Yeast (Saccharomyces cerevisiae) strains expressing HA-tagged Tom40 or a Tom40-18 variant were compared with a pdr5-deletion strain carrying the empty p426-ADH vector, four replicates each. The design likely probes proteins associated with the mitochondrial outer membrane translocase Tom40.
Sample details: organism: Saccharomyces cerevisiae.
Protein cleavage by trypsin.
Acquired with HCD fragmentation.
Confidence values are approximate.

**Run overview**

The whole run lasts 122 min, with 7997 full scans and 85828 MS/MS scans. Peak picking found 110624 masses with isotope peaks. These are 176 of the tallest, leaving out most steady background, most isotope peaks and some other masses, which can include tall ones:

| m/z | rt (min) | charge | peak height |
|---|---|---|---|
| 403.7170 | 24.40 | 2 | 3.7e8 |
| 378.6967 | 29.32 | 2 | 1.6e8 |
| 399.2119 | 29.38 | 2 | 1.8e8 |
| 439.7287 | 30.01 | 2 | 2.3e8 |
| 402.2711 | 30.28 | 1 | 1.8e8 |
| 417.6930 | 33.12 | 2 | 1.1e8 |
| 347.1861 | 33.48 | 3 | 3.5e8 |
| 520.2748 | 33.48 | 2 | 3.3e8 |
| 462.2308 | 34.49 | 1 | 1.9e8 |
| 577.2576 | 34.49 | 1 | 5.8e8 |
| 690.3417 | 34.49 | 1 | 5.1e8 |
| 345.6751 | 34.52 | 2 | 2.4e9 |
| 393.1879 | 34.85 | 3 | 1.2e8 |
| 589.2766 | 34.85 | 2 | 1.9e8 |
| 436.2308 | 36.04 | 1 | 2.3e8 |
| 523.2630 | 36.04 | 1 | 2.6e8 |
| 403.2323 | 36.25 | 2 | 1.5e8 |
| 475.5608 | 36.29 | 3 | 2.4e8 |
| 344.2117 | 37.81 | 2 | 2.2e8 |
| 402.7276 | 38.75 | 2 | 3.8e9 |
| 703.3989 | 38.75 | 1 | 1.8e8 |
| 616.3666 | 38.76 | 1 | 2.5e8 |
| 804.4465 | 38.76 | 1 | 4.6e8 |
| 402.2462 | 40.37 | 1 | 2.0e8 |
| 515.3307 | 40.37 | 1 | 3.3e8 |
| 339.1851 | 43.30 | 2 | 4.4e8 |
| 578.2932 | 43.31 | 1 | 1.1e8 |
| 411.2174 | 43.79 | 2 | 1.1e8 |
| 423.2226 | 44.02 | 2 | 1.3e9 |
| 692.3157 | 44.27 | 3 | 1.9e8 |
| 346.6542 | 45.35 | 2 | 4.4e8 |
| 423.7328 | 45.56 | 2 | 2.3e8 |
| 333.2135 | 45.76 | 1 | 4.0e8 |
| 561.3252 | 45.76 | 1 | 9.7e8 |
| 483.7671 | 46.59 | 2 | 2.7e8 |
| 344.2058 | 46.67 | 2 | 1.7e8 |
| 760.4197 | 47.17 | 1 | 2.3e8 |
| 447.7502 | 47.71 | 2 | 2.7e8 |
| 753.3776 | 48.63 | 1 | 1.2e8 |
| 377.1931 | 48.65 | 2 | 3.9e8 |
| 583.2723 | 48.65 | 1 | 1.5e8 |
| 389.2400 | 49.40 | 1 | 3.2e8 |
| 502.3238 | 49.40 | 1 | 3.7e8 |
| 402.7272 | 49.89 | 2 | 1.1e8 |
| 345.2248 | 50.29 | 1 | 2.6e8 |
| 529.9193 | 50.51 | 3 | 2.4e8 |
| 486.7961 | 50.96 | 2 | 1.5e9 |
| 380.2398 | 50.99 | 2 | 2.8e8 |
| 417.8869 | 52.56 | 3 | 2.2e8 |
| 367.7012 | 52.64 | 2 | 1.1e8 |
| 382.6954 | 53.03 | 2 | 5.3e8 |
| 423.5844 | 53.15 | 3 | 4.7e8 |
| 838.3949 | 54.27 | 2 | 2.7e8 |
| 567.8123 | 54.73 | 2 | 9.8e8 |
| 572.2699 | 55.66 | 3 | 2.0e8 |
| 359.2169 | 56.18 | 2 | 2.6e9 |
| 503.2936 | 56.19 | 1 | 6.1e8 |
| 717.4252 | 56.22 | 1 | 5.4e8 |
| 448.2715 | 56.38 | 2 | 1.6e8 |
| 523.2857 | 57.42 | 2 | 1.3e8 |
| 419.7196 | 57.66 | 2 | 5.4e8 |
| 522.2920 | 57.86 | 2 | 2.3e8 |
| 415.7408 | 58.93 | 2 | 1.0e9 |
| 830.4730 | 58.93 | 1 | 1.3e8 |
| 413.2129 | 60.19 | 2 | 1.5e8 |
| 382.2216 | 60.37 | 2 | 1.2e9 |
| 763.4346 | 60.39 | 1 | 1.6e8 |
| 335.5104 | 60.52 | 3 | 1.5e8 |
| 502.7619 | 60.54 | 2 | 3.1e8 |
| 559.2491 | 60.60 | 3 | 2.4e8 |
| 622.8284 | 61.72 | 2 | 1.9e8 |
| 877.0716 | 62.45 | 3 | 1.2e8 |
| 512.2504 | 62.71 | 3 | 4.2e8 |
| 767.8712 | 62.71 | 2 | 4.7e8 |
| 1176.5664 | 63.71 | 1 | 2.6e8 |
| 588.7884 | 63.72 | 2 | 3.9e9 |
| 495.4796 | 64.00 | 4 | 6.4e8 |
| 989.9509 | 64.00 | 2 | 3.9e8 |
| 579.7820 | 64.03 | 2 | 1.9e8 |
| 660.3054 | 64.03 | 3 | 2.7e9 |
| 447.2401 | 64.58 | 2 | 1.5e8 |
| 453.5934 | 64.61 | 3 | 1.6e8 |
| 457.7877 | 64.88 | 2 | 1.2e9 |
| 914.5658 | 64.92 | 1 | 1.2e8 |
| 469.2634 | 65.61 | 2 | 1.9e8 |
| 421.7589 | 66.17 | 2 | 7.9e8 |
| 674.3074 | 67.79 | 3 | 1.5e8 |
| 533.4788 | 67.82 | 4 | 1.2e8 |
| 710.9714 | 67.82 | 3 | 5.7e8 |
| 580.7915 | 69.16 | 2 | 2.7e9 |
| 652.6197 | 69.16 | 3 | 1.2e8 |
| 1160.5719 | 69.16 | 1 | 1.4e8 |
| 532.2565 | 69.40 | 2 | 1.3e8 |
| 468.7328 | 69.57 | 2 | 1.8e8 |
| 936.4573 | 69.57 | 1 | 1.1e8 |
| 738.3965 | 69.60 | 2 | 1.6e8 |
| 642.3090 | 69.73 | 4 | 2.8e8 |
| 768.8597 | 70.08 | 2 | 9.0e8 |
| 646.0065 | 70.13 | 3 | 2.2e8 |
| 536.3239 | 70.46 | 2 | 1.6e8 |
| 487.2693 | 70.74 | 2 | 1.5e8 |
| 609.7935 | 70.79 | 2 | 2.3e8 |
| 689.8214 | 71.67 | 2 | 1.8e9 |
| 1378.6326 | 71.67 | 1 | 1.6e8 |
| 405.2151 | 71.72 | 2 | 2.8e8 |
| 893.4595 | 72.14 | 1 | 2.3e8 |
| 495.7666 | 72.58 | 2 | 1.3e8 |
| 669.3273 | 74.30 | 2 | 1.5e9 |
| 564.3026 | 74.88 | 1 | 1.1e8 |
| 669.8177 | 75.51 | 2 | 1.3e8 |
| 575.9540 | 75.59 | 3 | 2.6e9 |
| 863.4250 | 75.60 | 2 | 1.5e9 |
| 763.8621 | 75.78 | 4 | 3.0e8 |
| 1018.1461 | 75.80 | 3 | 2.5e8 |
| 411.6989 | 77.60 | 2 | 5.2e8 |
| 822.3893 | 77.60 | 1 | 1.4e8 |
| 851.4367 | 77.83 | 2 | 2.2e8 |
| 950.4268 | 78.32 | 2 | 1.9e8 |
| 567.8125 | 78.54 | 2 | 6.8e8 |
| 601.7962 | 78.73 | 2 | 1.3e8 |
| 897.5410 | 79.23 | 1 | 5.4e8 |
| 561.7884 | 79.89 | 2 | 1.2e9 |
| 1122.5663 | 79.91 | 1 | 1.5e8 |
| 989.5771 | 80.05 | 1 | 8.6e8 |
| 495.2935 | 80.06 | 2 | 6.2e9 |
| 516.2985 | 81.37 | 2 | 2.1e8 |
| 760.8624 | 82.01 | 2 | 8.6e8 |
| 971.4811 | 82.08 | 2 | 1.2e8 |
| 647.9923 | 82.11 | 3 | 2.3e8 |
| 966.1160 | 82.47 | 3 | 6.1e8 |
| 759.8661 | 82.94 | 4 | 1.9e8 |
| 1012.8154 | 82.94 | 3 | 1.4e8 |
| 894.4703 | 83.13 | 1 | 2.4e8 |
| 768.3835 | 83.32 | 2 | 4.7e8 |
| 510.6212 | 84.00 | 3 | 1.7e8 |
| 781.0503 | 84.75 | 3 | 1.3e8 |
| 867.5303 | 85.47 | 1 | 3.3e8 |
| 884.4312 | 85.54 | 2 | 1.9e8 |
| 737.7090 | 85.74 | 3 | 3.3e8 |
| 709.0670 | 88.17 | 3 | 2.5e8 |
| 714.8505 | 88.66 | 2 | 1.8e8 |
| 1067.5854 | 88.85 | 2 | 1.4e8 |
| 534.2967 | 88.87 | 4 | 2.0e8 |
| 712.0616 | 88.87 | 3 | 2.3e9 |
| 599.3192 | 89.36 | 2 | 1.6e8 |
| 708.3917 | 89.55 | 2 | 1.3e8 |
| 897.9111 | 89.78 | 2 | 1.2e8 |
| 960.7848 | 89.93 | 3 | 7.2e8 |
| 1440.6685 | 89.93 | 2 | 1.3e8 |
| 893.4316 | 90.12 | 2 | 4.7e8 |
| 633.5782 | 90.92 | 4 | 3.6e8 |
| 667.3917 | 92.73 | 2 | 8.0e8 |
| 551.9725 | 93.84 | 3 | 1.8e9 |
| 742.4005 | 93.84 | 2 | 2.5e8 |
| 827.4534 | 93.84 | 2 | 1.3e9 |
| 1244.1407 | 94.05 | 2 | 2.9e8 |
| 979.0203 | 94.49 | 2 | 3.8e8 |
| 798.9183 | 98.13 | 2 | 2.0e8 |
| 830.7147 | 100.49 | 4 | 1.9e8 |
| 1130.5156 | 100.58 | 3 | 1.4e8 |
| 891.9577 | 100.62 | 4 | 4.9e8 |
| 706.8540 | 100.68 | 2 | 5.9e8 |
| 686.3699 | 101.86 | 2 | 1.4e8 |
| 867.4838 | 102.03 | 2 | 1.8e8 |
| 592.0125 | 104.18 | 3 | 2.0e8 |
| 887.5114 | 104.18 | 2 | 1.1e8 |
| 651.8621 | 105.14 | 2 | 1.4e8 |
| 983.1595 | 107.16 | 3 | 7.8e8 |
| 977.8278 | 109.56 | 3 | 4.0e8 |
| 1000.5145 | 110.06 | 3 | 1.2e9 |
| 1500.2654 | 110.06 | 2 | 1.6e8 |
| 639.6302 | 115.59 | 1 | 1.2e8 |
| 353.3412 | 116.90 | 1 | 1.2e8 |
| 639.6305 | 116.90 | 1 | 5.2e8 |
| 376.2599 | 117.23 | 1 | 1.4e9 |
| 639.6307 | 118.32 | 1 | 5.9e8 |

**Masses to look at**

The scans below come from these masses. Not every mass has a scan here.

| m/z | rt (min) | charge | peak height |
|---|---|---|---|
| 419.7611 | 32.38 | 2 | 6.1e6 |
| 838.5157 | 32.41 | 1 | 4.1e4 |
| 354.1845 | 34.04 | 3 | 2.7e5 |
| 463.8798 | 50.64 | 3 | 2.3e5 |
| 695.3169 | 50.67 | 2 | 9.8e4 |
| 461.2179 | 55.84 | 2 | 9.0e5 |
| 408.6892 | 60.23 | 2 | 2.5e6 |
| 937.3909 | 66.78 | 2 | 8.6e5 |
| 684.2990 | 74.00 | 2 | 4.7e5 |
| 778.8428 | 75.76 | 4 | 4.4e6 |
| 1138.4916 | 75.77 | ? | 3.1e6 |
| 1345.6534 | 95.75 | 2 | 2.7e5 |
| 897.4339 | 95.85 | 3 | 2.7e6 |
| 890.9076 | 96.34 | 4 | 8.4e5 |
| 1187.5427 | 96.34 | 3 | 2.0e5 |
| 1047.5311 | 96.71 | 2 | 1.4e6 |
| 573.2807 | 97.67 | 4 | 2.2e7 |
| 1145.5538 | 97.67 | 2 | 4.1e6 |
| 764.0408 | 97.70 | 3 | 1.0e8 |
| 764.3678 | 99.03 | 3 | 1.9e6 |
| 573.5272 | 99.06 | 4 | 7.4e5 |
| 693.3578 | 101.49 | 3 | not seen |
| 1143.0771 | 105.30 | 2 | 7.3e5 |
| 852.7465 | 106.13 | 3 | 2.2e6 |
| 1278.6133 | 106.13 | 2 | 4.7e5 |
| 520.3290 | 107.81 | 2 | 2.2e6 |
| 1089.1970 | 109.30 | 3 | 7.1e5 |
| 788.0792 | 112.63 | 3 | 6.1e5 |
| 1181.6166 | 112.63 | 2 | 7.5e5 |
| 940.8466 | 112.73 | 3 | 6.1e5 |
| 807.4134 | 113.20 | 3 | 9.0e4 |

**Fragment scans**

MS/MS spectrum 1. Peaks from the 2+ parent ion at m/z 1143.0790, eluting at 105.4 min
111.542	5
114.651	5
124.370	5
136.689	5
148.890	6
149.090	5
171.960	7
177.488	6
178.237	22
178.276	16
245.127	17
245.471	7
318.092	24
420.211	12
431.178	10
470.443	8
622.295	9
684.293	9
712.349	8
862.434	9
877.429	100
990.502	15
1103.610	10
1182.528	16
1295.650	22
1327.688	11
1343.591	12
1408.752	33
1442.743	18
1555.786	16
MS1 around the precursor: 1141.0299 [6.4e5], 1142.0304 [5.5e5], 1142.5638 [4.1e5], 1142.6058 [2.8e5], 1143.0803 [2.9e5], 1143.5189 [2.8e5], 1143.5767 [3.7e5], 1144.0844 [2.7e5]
Assignments:
y4 420.211
y6 622.295
y9 877.429
y10 990.502
y11 1103.610
y13 1327.688
y15 1555.786
b3 318.092
b4 431.178
b12 1295.650
b13 1408.752
y17-18^2 862.434
b7-18 712.349
Interpretation: SDDILSVLDSHLIPSATTGESK (prob. 90%)

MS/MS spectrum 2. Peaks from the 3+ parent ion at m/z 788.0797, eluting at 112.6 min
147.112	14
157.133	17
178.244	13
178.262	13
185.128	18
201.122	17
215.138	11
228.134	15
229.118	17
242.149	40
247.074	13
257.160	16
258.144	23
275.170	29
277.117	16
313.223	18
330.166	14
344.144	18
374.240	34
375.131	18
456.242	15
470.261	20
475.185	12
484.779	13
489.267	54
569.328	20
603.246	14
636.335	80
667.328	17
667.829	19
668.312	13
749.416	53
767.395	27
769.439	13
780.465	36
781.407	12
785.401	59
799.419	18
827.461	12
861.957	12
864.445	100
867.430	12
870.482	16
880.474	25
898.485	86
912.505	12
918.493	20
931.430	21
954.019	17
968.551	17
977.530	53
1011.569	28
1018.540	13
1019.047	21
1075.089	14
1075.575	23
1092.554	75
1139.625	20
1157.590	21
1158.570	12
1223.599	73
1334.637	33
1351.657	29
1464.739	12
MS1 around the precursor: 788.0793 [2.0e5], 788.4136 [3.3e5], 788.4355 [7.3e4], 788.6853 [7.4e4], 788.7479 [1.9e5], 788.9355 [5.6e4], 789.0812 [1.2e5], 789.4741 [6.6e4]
Assignments:
y1 147.112
y2 275.170
y3 374.240
y4 489.267
y5 636.335
y6 749.416
y7 864.445
y8 977.530
y9 1092.554
y10 1223.599
y11 1351.657
y12 1464.739
b2 185.128
b3 242.149
b5 470.261
b6 569.328
b8 785.401
b9 898.485
b10 1011.569
b11 1139.625
y2-18 257.160
y2-17 258.144
y11-17 1334.637
y11-18^2 667.328
b8-18 767.395
b9-18 880.474
a2 157.133
int. VE-28 201.122
int. VQ 228.134
int. VE 229.118
int. MD 247.074
int. SEL 330.166
int. DLD 344.144
int. QMD 375.131
int. MDLD 475.185
y11-18^2 M+1 667.829
Interpretation: LAGVEVSELIQMDLDLFDVQK (prob. 99%)

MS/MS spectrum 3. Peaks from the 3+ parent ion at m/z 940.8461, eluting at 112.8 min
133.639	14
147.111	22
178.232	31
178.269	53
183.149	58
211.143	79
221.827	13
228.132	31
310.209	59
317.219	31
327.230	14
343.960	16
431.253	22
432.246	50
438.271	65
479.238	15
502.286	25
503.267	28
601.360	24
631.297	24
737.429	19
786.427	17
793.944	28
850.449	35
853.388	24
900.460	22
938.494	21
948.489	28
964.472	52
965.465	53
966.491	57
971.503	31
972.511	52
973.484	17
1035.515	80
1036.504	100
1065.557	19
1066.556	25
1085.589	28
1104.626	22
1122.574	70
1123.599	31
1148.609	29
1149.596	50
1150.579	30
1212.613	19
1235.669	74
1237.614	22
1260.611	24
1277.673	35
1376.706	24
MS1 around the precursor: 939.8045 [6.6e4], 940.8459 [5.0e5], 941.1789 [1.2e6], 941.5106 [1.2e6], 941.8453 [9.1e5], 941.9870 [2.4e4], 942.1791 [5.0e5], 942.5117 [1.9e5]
Assignments:
y1 147.111
y3 317.219
y4 431.253
y6 601.360
y9 964.472
y10 1035.515
y11 1148.609
b9 966.491
b10 1065.557
b11 1122.574
b12 1235.669
b6-18 631.297
b9-18 948.489
a9 938.494
int. PIV 310.209
int. PIVQ 438.271
b10 M+1 1066.556
Interpretation: YGIDTVFGIVGIPIVQLADTM[Oxidation]VANGIK (prob. 90%)

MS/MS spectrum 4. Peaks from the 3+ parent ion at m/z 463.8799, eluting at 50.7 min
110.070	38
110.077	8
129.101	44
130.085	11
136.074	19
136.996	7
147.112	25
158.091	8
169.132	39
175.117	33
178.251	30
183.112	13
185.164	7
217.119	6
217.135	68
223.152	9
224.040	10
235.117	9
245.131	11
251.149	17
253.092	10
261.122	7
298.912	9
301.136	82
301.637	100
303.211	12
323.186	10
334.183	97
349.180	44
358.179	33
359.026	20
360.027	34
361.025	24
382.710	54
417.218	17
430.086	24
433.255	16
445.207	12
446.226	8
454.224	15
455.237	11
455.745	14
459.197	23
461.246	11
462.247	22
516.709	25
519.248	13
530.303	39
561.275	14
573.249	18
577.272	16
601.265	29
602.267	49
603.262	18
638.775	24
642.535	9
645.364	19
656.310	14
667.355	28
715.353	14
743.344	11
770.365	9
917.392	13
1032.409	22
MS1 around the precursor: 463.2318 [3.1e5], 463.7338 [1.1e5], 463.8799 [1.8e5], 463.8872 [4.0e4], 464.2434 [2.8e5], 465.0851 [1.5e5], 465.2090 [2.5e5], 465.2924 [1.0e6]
Assignments:
y1 147.112
y5 519.248
y6 656.310
y7 743.344
y8 917.392
y8^2 459.197
y9 1032.409
y9^2 516.709
y10^2 573.249
y11^2 638.775
b2 245.131
y1-18 129.101
y1-17 130.085
y4-17 445.207
b4-18 455.237
a2 217.135
imm. H 110.070
Interpretation: IMIDC[+71.0371]SHGNSNK (prob. 90%)

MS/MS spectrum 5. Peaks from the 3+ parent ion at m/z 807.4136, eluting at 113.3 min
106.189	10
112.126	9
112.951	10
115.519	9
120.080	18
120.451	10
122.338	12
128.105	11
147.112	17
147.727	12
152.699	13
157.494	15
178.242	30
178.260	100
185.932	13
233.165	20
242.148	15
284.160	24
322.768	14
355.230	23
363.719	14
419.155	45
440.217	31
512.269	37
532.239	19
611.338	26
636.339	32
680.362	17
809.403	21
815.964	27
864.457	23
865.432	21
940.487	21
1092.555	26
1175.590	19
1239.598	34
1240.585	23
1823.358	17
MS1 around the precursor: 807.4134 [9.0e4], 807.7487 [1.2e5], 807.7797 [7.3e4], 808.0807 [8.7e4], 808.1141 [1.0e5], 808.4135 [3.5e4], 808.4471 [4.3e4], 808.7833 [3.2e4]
Assignments:
y1 147.112
y5 636.339
y7 864.457
y9 1092.555
y10 1239.598
b3 284.160
b5 512.269
b6 611.338
b9 940.487
y10-64 1175.590
b7-18 680.362
b8-18 809.403
a1 128.105
int. LIQ 355.230
imm. F 120.080
Interpretation: [Acetyl]-LAGVEVSELIQM[Oxidation]DLDLFDVQK (prob. 35%)

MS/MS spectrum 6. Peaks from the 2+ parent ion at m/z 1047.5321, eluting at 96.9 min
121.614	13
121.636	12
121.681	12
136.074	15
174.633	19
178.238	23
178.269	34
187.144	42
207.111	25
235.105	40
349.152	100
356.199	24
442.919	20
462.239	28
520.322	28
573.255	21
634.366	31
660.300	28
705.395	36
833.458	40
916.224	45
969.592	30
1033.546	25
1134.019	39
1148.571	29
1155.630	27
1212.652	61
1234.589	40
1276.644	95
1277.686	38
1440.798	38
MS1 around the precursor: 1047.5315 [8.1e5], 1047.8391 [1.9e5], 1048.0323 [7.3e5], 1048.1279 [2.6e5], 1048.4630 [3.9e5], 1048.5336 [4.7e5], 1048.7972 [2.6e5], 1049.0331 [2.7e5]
Assignments:
y4 520.322
y5 634.366
y6 705.395
y7 833.458
y12 1276.644
b2 235.105
b3 349.152
b4 462.239
a2 207.111
imm. Y 136.074
Interpretation: AYNLQDLGADTVQANLM[Oxidation]LK (prob. 90%)

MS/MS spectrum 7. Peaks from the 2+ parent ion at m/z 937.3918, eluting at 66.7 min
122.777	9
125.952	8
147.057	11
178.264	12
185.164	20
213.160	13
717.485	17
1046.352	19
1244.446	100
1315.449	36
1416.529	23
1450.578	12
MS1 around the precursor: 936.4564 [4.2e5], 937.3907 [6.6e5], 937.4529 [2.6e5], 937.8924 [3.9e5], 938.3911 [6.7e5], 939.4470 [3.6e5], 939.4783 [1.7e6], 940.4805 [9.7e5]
Assignments:
y9 1046.352
y11 1244.446
y13 1416.529
b2 213.160
a2 185.164
Interpretation: VIAC[Propionamide]TAPTPEAC[Propionamide]ESC[Propionamide]SG with a sodium ion in place of a proton (+21.982 Da); the site is not settled (prob. 40%)

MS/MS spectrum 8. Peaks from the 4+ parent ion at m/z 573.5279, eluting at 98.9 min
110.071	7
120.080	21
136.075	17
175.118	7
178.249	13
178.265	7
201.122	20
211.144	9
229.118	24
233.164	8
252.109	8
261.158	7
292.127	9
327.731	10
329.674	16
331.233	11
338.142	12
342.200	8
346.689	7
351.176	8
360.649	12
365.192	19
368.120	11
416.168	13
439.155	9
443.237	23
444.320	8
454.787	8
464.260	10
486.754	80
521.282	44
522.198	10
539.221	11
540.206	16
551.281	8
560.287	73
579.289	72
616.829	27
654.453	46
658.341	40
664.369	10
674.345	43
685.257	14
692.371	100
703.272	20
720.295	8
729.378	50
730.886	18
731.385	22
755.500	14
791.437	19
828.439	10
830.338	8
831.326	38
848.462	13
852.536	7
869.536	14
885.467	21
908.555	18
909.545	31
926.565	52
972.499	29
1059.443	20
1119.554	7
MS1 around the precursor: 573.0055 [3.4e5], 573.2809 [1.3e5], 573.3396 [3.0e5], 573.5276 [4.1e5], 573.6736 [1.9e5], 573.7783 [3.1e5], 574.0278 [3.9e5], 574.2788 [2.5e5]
Assignments:
y1 175.118
y4 464.260
y5 521.282
y6 658.341
y6^2 329.674
y7 729.378
y7^2 365.192
y8 828.439
y9 885.467
y9^2 443.237
y10 972.499
y10^2 486.754
y11^2 560.287
y12^2 616.829
y13^2 674.345
y14^2 730.886
b3 368.120
b4 439.155
b5 540.206
b6 703.272
b7 831.326
b7^2 416.168
b9 1059.443
y11-18^2 551.281
b5-18 522.198
b6-18 685.257
int. LD-28 201.122
int. LD 229.118
int. LF-28 233.164
int. LF 261.158
int. YQ 292.127
int. LDL 342.200
imm. H 110.071
imm. F 120.080
imm. Y 136.075
y14^2 M+1 731.385
Interpretation: DN[Deamidated]HATYQLDLFSGVAHGFAAR (prob. 95%)

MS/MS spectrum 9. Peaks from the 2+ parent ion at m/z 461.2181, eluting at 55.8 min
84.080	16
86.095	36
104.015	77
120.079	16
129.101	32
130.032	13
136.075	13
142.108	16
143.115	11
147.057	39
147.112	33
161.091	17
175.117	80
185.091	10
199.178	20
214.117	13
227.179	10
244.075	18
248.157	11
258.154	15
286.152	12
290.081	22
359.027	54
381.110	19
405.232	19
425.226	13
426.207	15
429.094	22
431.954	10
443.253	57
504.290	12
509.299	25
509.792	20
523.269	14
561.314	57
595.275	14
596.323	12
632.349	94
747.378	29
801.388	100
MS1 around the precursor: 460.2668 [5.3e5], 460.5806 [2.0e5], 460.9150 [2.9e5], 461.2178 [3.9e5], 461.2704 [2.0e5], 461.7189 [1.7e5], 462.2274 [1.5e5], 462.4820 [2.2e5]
Assignments:
y1 175.117
y3 405.232
y4 504.290
y5 561.314
y6 632.349
y7 747.378
b2 290.081
a1 147.057
Interpretation: C[+71.0371]DAGVVMR (prob. 90%)

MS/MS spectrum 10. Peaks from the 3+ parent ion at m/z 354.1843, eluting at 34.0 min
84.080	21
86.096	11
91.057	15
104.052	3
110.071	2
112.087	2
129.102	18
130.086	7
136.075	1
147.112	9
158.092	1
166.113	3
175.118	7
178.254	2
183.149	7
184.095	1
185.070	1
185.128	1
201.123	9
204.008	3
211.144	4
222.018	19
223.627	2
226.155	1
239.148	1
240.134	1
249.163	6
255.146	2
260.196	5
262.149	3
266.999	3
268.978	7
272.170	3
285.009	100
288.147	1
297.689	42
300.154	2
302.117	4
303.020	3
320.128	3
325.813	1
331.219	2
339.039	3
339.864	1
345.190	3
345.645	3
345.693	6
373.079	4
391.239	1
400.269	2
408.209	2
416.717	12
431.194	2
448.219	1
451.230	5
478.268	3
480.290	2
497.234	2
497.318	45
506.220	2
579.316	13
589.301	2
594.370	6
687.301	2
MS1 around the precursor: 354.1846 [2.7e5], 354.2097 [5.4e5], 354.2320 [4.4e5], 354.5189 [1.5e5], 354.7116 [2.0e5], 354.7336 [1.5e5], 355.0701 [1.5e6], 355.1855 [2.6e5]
Assignments:
y1 175.118
y2 331.219
y2^2 166.113
y3^2 223.627
y4^2 288.147
y6^2 416.717
y1-17 158.092
y5-17 687.301
a2 201.123
imm. K-17 84.080
imm. L/I 86.096
imm. R-17 112.087
Interpretation: DIKEEDRR (prob. 70%)

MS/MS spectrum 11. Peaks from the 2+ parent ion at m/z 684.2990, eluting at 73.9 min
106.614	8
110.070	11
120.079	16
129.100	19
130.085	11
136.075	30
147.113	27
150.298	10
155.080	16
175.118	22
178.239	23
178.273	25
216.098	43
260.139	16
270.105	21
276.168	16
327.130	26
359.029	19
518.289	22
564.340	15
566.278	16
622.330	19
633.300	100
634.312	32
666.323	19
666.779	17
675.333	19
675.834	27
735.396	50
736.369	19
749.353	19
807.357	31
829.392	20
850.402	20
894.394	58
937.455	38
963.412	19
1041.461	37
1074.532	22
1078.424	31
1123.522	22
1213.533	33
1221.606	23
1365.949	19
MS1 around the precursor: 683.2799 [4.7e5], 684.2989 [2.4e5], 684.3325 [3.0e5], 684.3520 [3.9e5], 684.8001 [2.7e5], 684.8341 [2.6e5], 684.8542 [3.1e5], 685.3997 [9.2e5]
Assignments:
y1 175.118
y2 276.168
y4 518.289
y6 807.357
y7 894.394
y8 1041.461
b2 155.080
b4 327.130
int. PGD 270.105
imm. F 120.079
Interpretation: GPGDFSC[+71.0371]DLETR (prob. 90%)

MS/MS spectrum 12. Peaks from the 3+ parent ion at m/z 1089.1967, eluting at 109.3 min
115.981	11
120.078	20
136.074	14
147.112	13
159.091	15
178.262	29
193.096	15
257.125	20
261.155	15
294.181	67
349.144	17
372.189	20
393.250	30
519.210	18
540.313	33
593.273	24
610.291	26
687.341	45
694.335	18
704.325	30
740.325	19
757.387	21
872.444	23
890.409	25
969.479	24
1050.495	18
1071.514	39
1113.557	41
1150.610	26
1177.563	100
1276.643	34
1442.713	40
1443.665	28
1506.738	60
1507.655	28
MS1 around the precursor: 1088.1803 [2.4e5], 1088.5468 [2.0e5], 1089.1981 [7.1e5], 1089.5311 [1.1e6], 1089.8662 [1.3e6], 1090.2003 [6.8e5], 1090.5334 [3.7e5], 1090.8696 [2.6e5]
Assignments:
y1 147.112
y2 294.181
y3 393.250
y4 540.313
y10 1177.563
y11 1276.643
y13 1506.738
b6 704.325
b7 890.409
y12-18^2 694.335
a2 193.096
int. QQ 257.125
imm. F 120.078
imm. Y 136.074
imm. W 159.091
Interpretation: GYQQNLWLFGPNNNITEVGTM[Oxidation]NAFFVFK (prob. 90%)

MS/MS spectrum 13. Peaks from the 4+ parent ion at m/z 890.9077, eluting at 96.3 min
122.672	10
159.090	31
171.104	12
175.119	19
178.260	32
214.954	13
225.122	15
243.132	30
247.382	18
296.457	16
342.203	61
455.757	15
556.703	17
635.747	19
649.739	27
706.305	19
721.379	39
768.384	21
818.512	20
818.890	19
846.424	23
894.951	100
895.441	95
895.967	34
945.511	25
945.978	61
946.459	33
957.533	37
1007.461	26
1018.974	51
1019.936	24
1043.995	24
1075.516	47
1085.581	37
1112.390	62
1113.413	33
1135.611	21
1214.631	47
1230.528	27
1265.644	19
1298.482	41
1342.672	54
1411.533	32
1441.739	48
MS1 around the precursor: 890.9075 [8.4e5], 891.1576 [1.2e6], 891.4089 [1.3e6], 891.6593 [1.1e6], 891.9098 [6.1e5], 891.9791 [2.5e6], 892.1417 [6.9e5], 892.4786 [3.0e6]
Assignments:
y1 175.119
y14^2 768.384
y16^2 846.424
y17^2 894.951
y19^2 1018.974
y20^2 1075.516
b10 1112.390
b10^2 556.703
b11 1298.482
b11^2 649.739
b12 1411.533
imm. W 159.090
Interpretation: DM[Oxidation]GGRDEGYDWLIM[Oxidation]TPGVGLDDKGDALGQQYR (prob. 90%)

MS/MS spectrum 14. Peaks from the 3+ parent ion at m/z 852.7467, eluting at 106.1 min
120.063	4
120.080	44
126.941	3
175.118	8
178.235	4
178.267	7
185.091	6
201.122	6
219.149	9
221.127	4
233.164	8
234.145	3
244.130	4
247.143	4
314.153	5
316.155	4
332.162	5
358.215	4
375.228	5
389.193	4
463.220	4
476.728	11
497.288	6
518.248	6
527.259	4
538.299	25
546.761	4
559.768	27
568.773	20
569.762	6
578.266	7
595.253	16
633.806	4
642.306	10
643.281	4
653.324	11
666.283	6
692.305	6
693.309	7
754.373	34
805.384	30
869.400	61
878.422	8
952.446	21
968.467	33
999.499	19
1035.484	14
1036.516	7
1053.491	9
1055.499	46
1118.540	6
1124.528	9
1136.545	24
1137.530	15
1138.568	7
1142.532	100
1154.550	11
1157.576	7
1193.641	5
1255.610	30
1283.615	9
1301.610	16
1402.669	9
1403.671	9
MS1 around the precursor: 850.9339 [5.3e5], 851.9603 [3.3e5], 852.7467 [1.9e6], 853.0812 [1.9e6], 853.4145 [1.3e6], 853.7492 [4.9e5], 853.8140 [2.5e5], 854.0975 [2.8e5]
Assignments:
y1 175.118
y3 375.228
y4 538.299
y5 653.324
y6 754.373
y7 869.400
y8 968.467
y9 1055.499
y10 1142.532
y11 1255.610
y12 1402.669
b5 595.253
b6 692.305
b7 805.384
b8 952.446
b8^2 476.728
b9 1053.491
b9^2 527.259
b10 1154.550
b11 1301.610
y3-17 358.215
y10-18 1124.528
b9-18 1035.484
b9-18^2 518.248
b10-18 1136.545
b10-17 1137.530
b10-18^2 568.773
b11-18 1283.615
b11-18^2 642.306
int. IS 201.122
imm. F 120.080
y12 M+1 1403.671
Interpretation: LNHDDPLFTTFISSVDTDYSLR (prob. 99%)

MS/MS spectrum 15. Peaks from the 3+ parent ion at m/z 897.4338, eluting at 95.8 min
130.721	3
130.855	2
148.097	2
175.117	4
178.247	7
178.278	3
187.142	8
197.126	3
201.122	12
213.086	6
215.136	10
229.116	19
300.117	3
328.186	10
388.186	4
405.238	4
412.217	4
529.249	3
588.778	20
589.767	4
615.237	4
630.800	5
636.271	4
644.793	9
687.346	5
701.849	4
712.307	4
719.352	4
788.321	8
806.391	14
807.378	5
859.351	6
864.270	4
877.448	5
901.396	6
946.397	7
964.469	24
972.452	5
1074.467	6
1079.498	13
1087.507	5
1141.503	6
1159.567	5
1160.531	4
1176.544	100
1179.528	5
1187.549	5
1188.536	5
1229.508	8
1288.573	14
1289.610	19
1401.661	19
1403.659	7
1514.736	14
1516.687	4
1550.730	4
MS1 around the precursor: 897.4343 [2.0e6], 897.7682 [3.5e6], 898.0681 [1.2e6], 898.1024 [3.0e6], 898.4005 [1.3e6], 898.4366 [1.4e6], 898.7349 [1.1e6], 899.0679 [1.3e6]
Assignments:
y1 175.117
y5 719.352
y6 806.391
y7 877.448
y8 964.469
y9 1079.498
y10 1176.544
y10^2 588.778
y11 1289.610
y12^2 701.849
b2 215.136
b11 1141.503
b12 1288.573
b12^2 644.793
b13 1401.661
b14 1514.736
b2-18 197.126
b4-18 412.217
b12-17^2 636.271
a2 187.142
int. PD 213.086
int. PDS 300.117
Interpretation: ITSQASSAEHEFLIPDSASWQMVR (prob. 90%)

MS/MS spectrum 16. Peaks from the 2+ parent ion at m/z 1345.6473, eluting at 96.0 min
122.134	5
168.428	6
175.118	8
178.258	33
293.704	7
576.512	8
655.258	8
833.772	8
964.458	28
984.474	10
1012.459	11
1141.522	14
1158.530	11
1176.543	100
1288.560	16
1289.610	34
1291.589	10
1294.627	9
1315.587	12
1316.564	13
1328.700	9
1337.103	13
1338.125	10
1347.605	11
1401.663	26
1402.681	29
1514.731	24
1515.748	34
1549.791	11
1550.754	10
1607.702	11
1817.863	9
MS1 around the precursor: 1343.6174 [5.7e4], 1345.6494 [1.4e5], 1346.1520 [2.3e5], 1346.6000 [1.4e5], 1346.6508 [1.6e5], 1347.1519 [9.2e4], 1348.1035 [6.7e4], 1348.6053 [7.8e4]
The same neutral mass as scan 15, in a different charge state and at about the same time. Shared peaks include that scan's b11, b12, b13, b14, y1, y8, y10 and y11.
Assignments:
y1 175.118
y8 964.458
y10 1176.543
y11 1289.610
y12 1402.681
y13 1549.791
b10 1012.459
b11 1141.522
b12 1288.560
b13 1401.663
b14 1514.731
y10-18 1158.530
a10 984.474
p-17^2 1337.103
Interpretation: ITSQASSAEHEFLIPDSASWQMVR (prob. 90%)

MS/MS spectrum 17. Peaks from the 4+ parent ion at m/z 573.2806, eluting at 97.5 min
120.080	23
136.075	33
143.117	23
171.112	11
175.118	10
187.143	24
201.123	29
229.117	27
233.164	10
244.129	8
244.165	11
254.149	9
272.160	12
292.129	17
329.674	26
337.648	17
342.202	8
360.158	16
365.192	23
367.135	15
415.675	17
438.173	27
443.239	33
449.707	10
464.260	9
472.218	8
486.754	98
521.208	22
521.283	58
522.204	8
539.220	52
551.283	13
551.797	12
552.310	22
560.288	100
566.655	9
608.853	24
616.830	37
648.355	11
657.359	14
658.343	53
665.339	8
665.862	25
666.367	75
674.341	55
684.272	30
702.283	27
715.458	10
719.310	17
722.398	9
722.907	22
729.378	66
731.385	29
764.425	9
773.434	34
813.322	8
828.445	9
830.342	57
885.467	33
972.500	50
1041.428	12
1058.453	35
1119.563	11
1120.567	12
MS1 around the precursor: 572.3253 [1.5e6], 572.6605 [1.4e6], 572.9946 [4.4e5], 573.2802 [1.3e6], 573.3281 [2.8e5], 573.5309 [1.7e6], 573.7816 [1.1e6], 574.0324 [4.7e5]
Compared with scan 8, the neutral mass is about 0.99 Da lighter. The peaks in common include that scan's y8, y9, y9^2, y10, y10^2, y11^2, y12^2 and y13^2. Moved by the same mass: that scan's b3 to 367.135, b4 to 438.173, b5 to 539.220, b6 to 702.283, b7 to 830.342.
Assignments:
y1 175.118
y4 464.260
y5 521.283
y6 658.343
y6^2 329.674
y7 729.378
y7^2 365.192
y8 828.445
y9 885.467
y9^2 443.239
y10 972.500
y10^2 486.754
y11 1119.563
y11^2 560.288
y12^2 616.830
y13^2 674.341
b3 367.135
b4 438.173
b5 539.220
b6 702.283
b7 830.342
b7^2 415.675
b8^2 472.218
b9 1058.453
y11-18^2 551.283
y13-18^2 665.339
b5-18 521.208
b6-18 684.272
b7-17 813.322
b9-17 1041.428
int. VA-28 143.117
int. VA 171.112
int. LD-28 201.123
int. LD 229.117
int. SGV 244.129
int. YQ 292.129
int. LDL 342.202
imm. F 120.080
imm. Y 136.075
y11 M+1 1120.567
Interpretation: DNHATYQLDLFSGVAHGFAAR (prob. 99%)

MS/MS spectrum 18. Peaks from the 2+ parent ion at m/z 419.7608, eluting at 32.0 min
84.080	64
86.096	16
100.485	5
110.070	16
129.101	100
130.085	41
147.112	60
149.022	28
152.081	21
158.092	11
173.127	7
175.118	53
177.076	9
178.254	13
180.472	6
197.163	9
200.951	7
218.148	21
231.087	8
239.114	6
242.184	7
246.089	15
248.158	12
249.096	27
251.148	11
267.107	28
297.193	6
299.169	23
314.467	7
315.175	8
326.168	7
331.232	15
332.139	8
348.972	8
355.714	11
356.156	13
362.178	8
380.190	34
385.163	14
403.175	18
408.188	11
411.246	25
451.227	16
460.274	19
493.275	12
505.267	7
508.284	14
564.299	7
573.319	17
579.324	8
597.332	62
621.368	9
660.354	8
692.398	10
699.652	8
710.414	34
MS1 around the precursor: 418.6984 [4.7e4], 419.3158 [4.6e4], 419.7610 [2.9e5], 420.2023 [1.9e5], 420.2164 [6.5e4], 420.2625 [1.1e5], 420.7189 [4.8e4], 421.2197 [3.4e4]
Assignments:
y1 147.112
y2 218.148
y3 331.232
y4 460.274
y5 597.332
y5^2 299.169
y6 710.414
y6^2 355.714
b2 242.184
b4 508.284
b5 621.368
b6 692.398
y1-18 129.101
y1-17 130.085
y5-18 579.324
p-17^2 411.246
int. LHE-18 362.178
int. LHE 380.190
int. HEIA 451.227
int. LHEI 493.275
imm. K-17 84.080
imm. L/I 86.096
imm. H 110.070
Interpretation: KLHEIAK (prob. 99%)

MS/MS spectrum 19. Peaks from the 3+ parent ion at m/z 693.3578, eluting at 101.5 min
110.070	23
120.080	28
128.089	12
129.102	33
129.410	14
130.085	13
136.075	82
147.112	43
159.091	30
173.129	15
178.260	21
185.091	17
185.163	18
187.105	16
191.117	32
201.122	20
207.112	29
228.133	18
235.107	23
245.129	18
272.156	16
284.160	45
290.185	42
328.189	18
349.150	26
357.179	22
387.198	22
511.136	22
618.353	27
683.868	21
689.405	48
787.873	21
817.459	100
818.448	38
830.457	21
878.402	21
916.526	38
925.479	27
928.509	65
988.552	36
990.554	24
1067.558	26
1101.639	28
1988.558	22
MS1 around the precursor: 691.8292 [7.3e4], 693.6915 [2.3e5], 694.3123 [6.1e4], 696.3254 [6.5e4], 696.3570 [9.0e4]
Against scan 6, this peptide measures about 16.00 Da lighter. Shared peaks include that scan's b2 and b3. Shifted by that mass: that scan's y6 to 689.405, y7 to 817.459.
Assignments:
y1 147.112
y6 689.405
y7 817.459
y8 916.526
b2 235.107
b3 349.150
y1-18 129.102
y1-17 130.085
a2 207.112
int. LQD 357.179
imm. Y 136.075
Interpretation: AYNLQDLGADTVQANLMLK (prob. 90%)

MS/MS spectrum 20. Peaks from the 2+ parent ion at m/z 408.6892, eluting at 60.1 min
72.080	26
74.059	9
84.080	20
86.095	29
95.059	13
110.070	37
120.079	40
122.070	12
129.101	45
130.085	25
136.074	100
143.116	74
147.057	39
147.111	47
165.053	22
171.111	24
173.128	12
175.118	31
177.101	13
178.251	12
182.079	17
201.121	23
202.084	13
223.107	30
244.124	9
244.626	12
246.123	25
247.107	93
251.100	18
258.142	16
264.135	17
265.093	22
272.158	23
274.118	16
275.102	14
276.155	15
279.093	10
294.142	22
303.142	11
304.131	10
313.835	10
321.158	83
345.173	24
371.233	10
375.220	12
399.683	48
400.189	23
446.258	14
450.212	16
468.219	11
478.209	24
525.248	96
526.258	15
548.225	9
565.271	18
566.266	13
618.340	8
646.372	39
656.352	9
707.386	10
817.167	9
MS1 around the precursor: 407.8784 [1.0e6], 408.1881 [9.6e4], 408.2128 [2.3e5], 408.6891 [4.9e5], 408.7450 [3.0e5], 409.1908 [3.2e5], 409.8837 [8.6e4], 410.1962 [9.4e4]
Assignments: none
Interpretation: no peptide assigned

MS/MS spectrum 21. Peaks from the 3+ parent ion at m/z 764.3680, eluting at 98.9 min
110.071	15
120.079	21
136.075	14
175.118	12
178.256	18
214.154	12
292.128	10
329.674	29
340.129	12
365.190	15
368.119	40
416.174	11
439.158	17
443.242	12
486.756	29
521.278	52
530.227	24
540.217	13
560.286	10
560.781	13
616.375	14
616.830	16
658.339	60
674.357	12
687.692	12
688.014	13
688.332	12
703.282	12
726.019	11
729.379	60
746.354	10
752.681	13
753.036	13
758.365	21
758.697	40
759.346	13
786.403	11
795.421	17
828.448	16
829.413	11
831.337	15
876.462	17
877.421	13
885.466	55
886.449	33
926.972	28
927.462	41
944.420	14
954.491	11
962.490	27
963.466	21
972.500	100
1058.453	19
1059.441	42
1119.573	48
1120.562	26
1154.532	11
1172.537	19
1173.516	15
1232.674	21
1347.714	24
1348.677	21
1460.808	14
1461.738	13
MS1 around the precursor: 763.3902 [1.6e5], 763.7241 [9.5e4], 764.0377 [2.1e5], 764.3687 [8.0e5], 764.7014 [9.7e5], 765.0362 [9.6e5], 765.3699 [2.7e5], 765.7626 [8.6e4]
The same neutral mass as scan 8, in a different charge state and at about the same time. Recurring here: that scan's y7^2, y8, y9, y9^2, y10, y10^2, y11^2 and y12^2.
Assignments:
y1 175.118
y5 521.278
y6 658.339
y6^2 329.674
y7 729.379
y7^2 365.190
y8 828.448
y9 885.466
y9^2 443.242
y10 972.500
y10^2 486.756
y11 1119.573
y11^2 560.286
y12 1232.674
y12^2 616.830
y16^2 876.462
y17^2 926.972
y18^2 962.490
b3 368.119
b4 439.158
b6 703.282
b7 831.337
b7^2 416.174
b8 944.420
b9 1059.441
b9^2 530.227
b10 1172.537
y10-18 954.491
y15-17^2 786.403
b10-18 1154.532
a3 340.129
p-18^3 758.365
p-17^3 758.697
int. YQ 292.128
imm. H 110.071
imm. F 120.079
imm. Y 136.075
Interpretation: DN[Deamidated]HATYQLDLFSGVAHGFAAR (prob. 95%)

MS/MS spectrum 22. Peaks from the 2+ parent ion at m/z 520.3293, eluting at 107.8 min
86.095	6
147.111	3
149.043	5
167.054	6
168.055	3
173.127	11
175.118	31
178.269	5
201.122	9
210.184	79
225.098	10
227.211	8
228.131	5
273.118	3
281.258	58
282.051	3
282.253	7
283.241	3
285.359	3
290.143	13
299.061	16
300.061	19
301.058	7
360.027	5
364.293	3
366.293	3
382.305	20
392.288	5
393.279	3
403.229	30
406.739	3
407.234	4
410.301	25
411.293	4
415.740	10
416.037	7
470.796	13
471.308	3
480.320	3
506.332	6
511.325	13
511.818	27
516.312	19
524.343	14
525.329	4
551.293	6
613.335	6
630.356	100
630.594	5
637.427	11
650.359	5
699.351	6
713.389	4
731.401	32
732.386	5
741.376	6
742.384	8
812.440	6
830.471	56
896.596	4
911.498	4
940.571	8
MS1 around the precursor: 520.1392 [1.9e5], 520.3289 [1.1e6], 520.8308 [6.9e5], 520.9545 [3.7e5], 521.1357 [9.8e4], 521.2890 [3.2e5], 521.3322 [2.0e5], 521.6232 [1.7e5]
Assignments:
y1 175.118
y2 290.143
y3 403.229
y4 516.312
b5 524.343
b6 637.427
y2-17 273.118
b5-18 506.332
p-18^2 511.325
p-17^2 511.818
imm. L/I 86.095
Interpretation: TPVLLILDR (prob. 95%)

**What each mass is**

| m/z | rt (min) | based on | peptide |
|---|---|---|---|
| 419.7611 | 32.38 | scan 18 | KLHEIAK |
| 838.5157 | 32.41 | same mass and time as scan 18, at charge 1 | KLHEIAK |
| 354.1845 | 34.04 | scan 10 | DIKEEDRR (uncertain) |
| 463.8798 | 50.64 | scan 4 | IMIDC[+71.0371]SHGNSNK |
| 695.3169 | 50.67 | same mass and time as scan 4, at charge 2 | IMIDC[+71.0371]SHGNSNK |
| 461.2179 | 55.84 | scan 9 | C[+71.0371]DAGVVMR |
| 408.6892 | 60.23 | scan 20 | unknown |
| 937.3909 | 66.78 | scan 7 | VIAC[Propionamide]TAPTPEAC[Propionamide]ESC[Propionamide]SG plus a sodium ion in place of a proton (+21.982 Da), site not determined (only a guess) |
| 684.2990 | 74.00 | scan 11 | GPGDFSC[+71.0371]DLETR |
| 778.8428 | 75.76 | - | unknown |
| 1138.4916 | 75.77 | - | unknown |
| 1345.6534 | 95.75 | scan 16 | ITSQASSAEHEFLIPDSASWQMVR |
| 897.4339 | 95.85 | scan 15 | ITSQASSAEHEFLIPDSASWQMVR |
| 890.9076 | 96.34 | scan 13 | DM[Oxidation]GGRDEGYDWLIM[Oxidation]TPGVGLDDKGDALGQQYR |
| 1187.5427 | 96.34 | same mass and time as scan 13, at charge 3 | DM[Oxidation]GGRDEGYDWLIM[Oxidation]TPGVGLDDKGDALGQQYR |
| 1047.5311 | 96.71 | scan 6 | AYNLQDLGADTVQANLM[Oxidation]LK |
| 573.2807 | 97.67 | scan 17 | DNHATYQLDLFSGVAHGFAAR |
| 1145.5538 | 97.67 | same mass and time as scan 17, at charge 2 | DNHATYQLDLFSGVAHGFAAR |
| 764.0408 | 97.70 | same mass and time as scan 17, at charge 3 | DNHATYQLDLFSGVAHGFAAR |
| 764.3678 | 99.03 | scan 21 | DN[Deamidated]HATYQLDLFSGVAHGFAAR |
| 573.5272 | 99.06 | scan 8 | DN[Deamidated]HATYQLDLFSGVAHGFAAR |
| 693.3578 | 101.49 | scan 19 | AYNLQDLGADTVQANLMLK |
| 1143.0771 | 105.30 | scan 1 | SDDILSVLDSHLIPSATTGESK |
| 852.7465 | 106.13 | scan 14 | LNHDDPLFTTFISSVDTDYSLR |
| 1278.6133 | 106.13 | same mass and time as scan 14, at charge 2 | LNHDDPLFTTFISSVDTDYSLR |
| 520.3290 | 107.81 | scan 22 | TPVLLILDR |
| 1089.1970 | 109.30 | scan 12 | GYQQNLWLFGPNNNITEVGTM[Oxidation]NAFFVFK |
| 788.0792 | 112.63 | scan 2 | LAGVEVSELIQMDLDLFDVQK |
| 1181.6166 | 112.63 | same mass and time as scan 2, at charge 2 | LAGVEVSELIQMDLDLFDVQK |
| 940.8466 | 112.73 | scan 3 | YGIDTVFGIVGIPIVQLADTM[Oxidation]VANGIK |
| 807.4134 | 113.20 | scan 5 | [Acetyl]-LAGVEVSELIQM[Oxidation]DLDLFDVQK (only a guess) |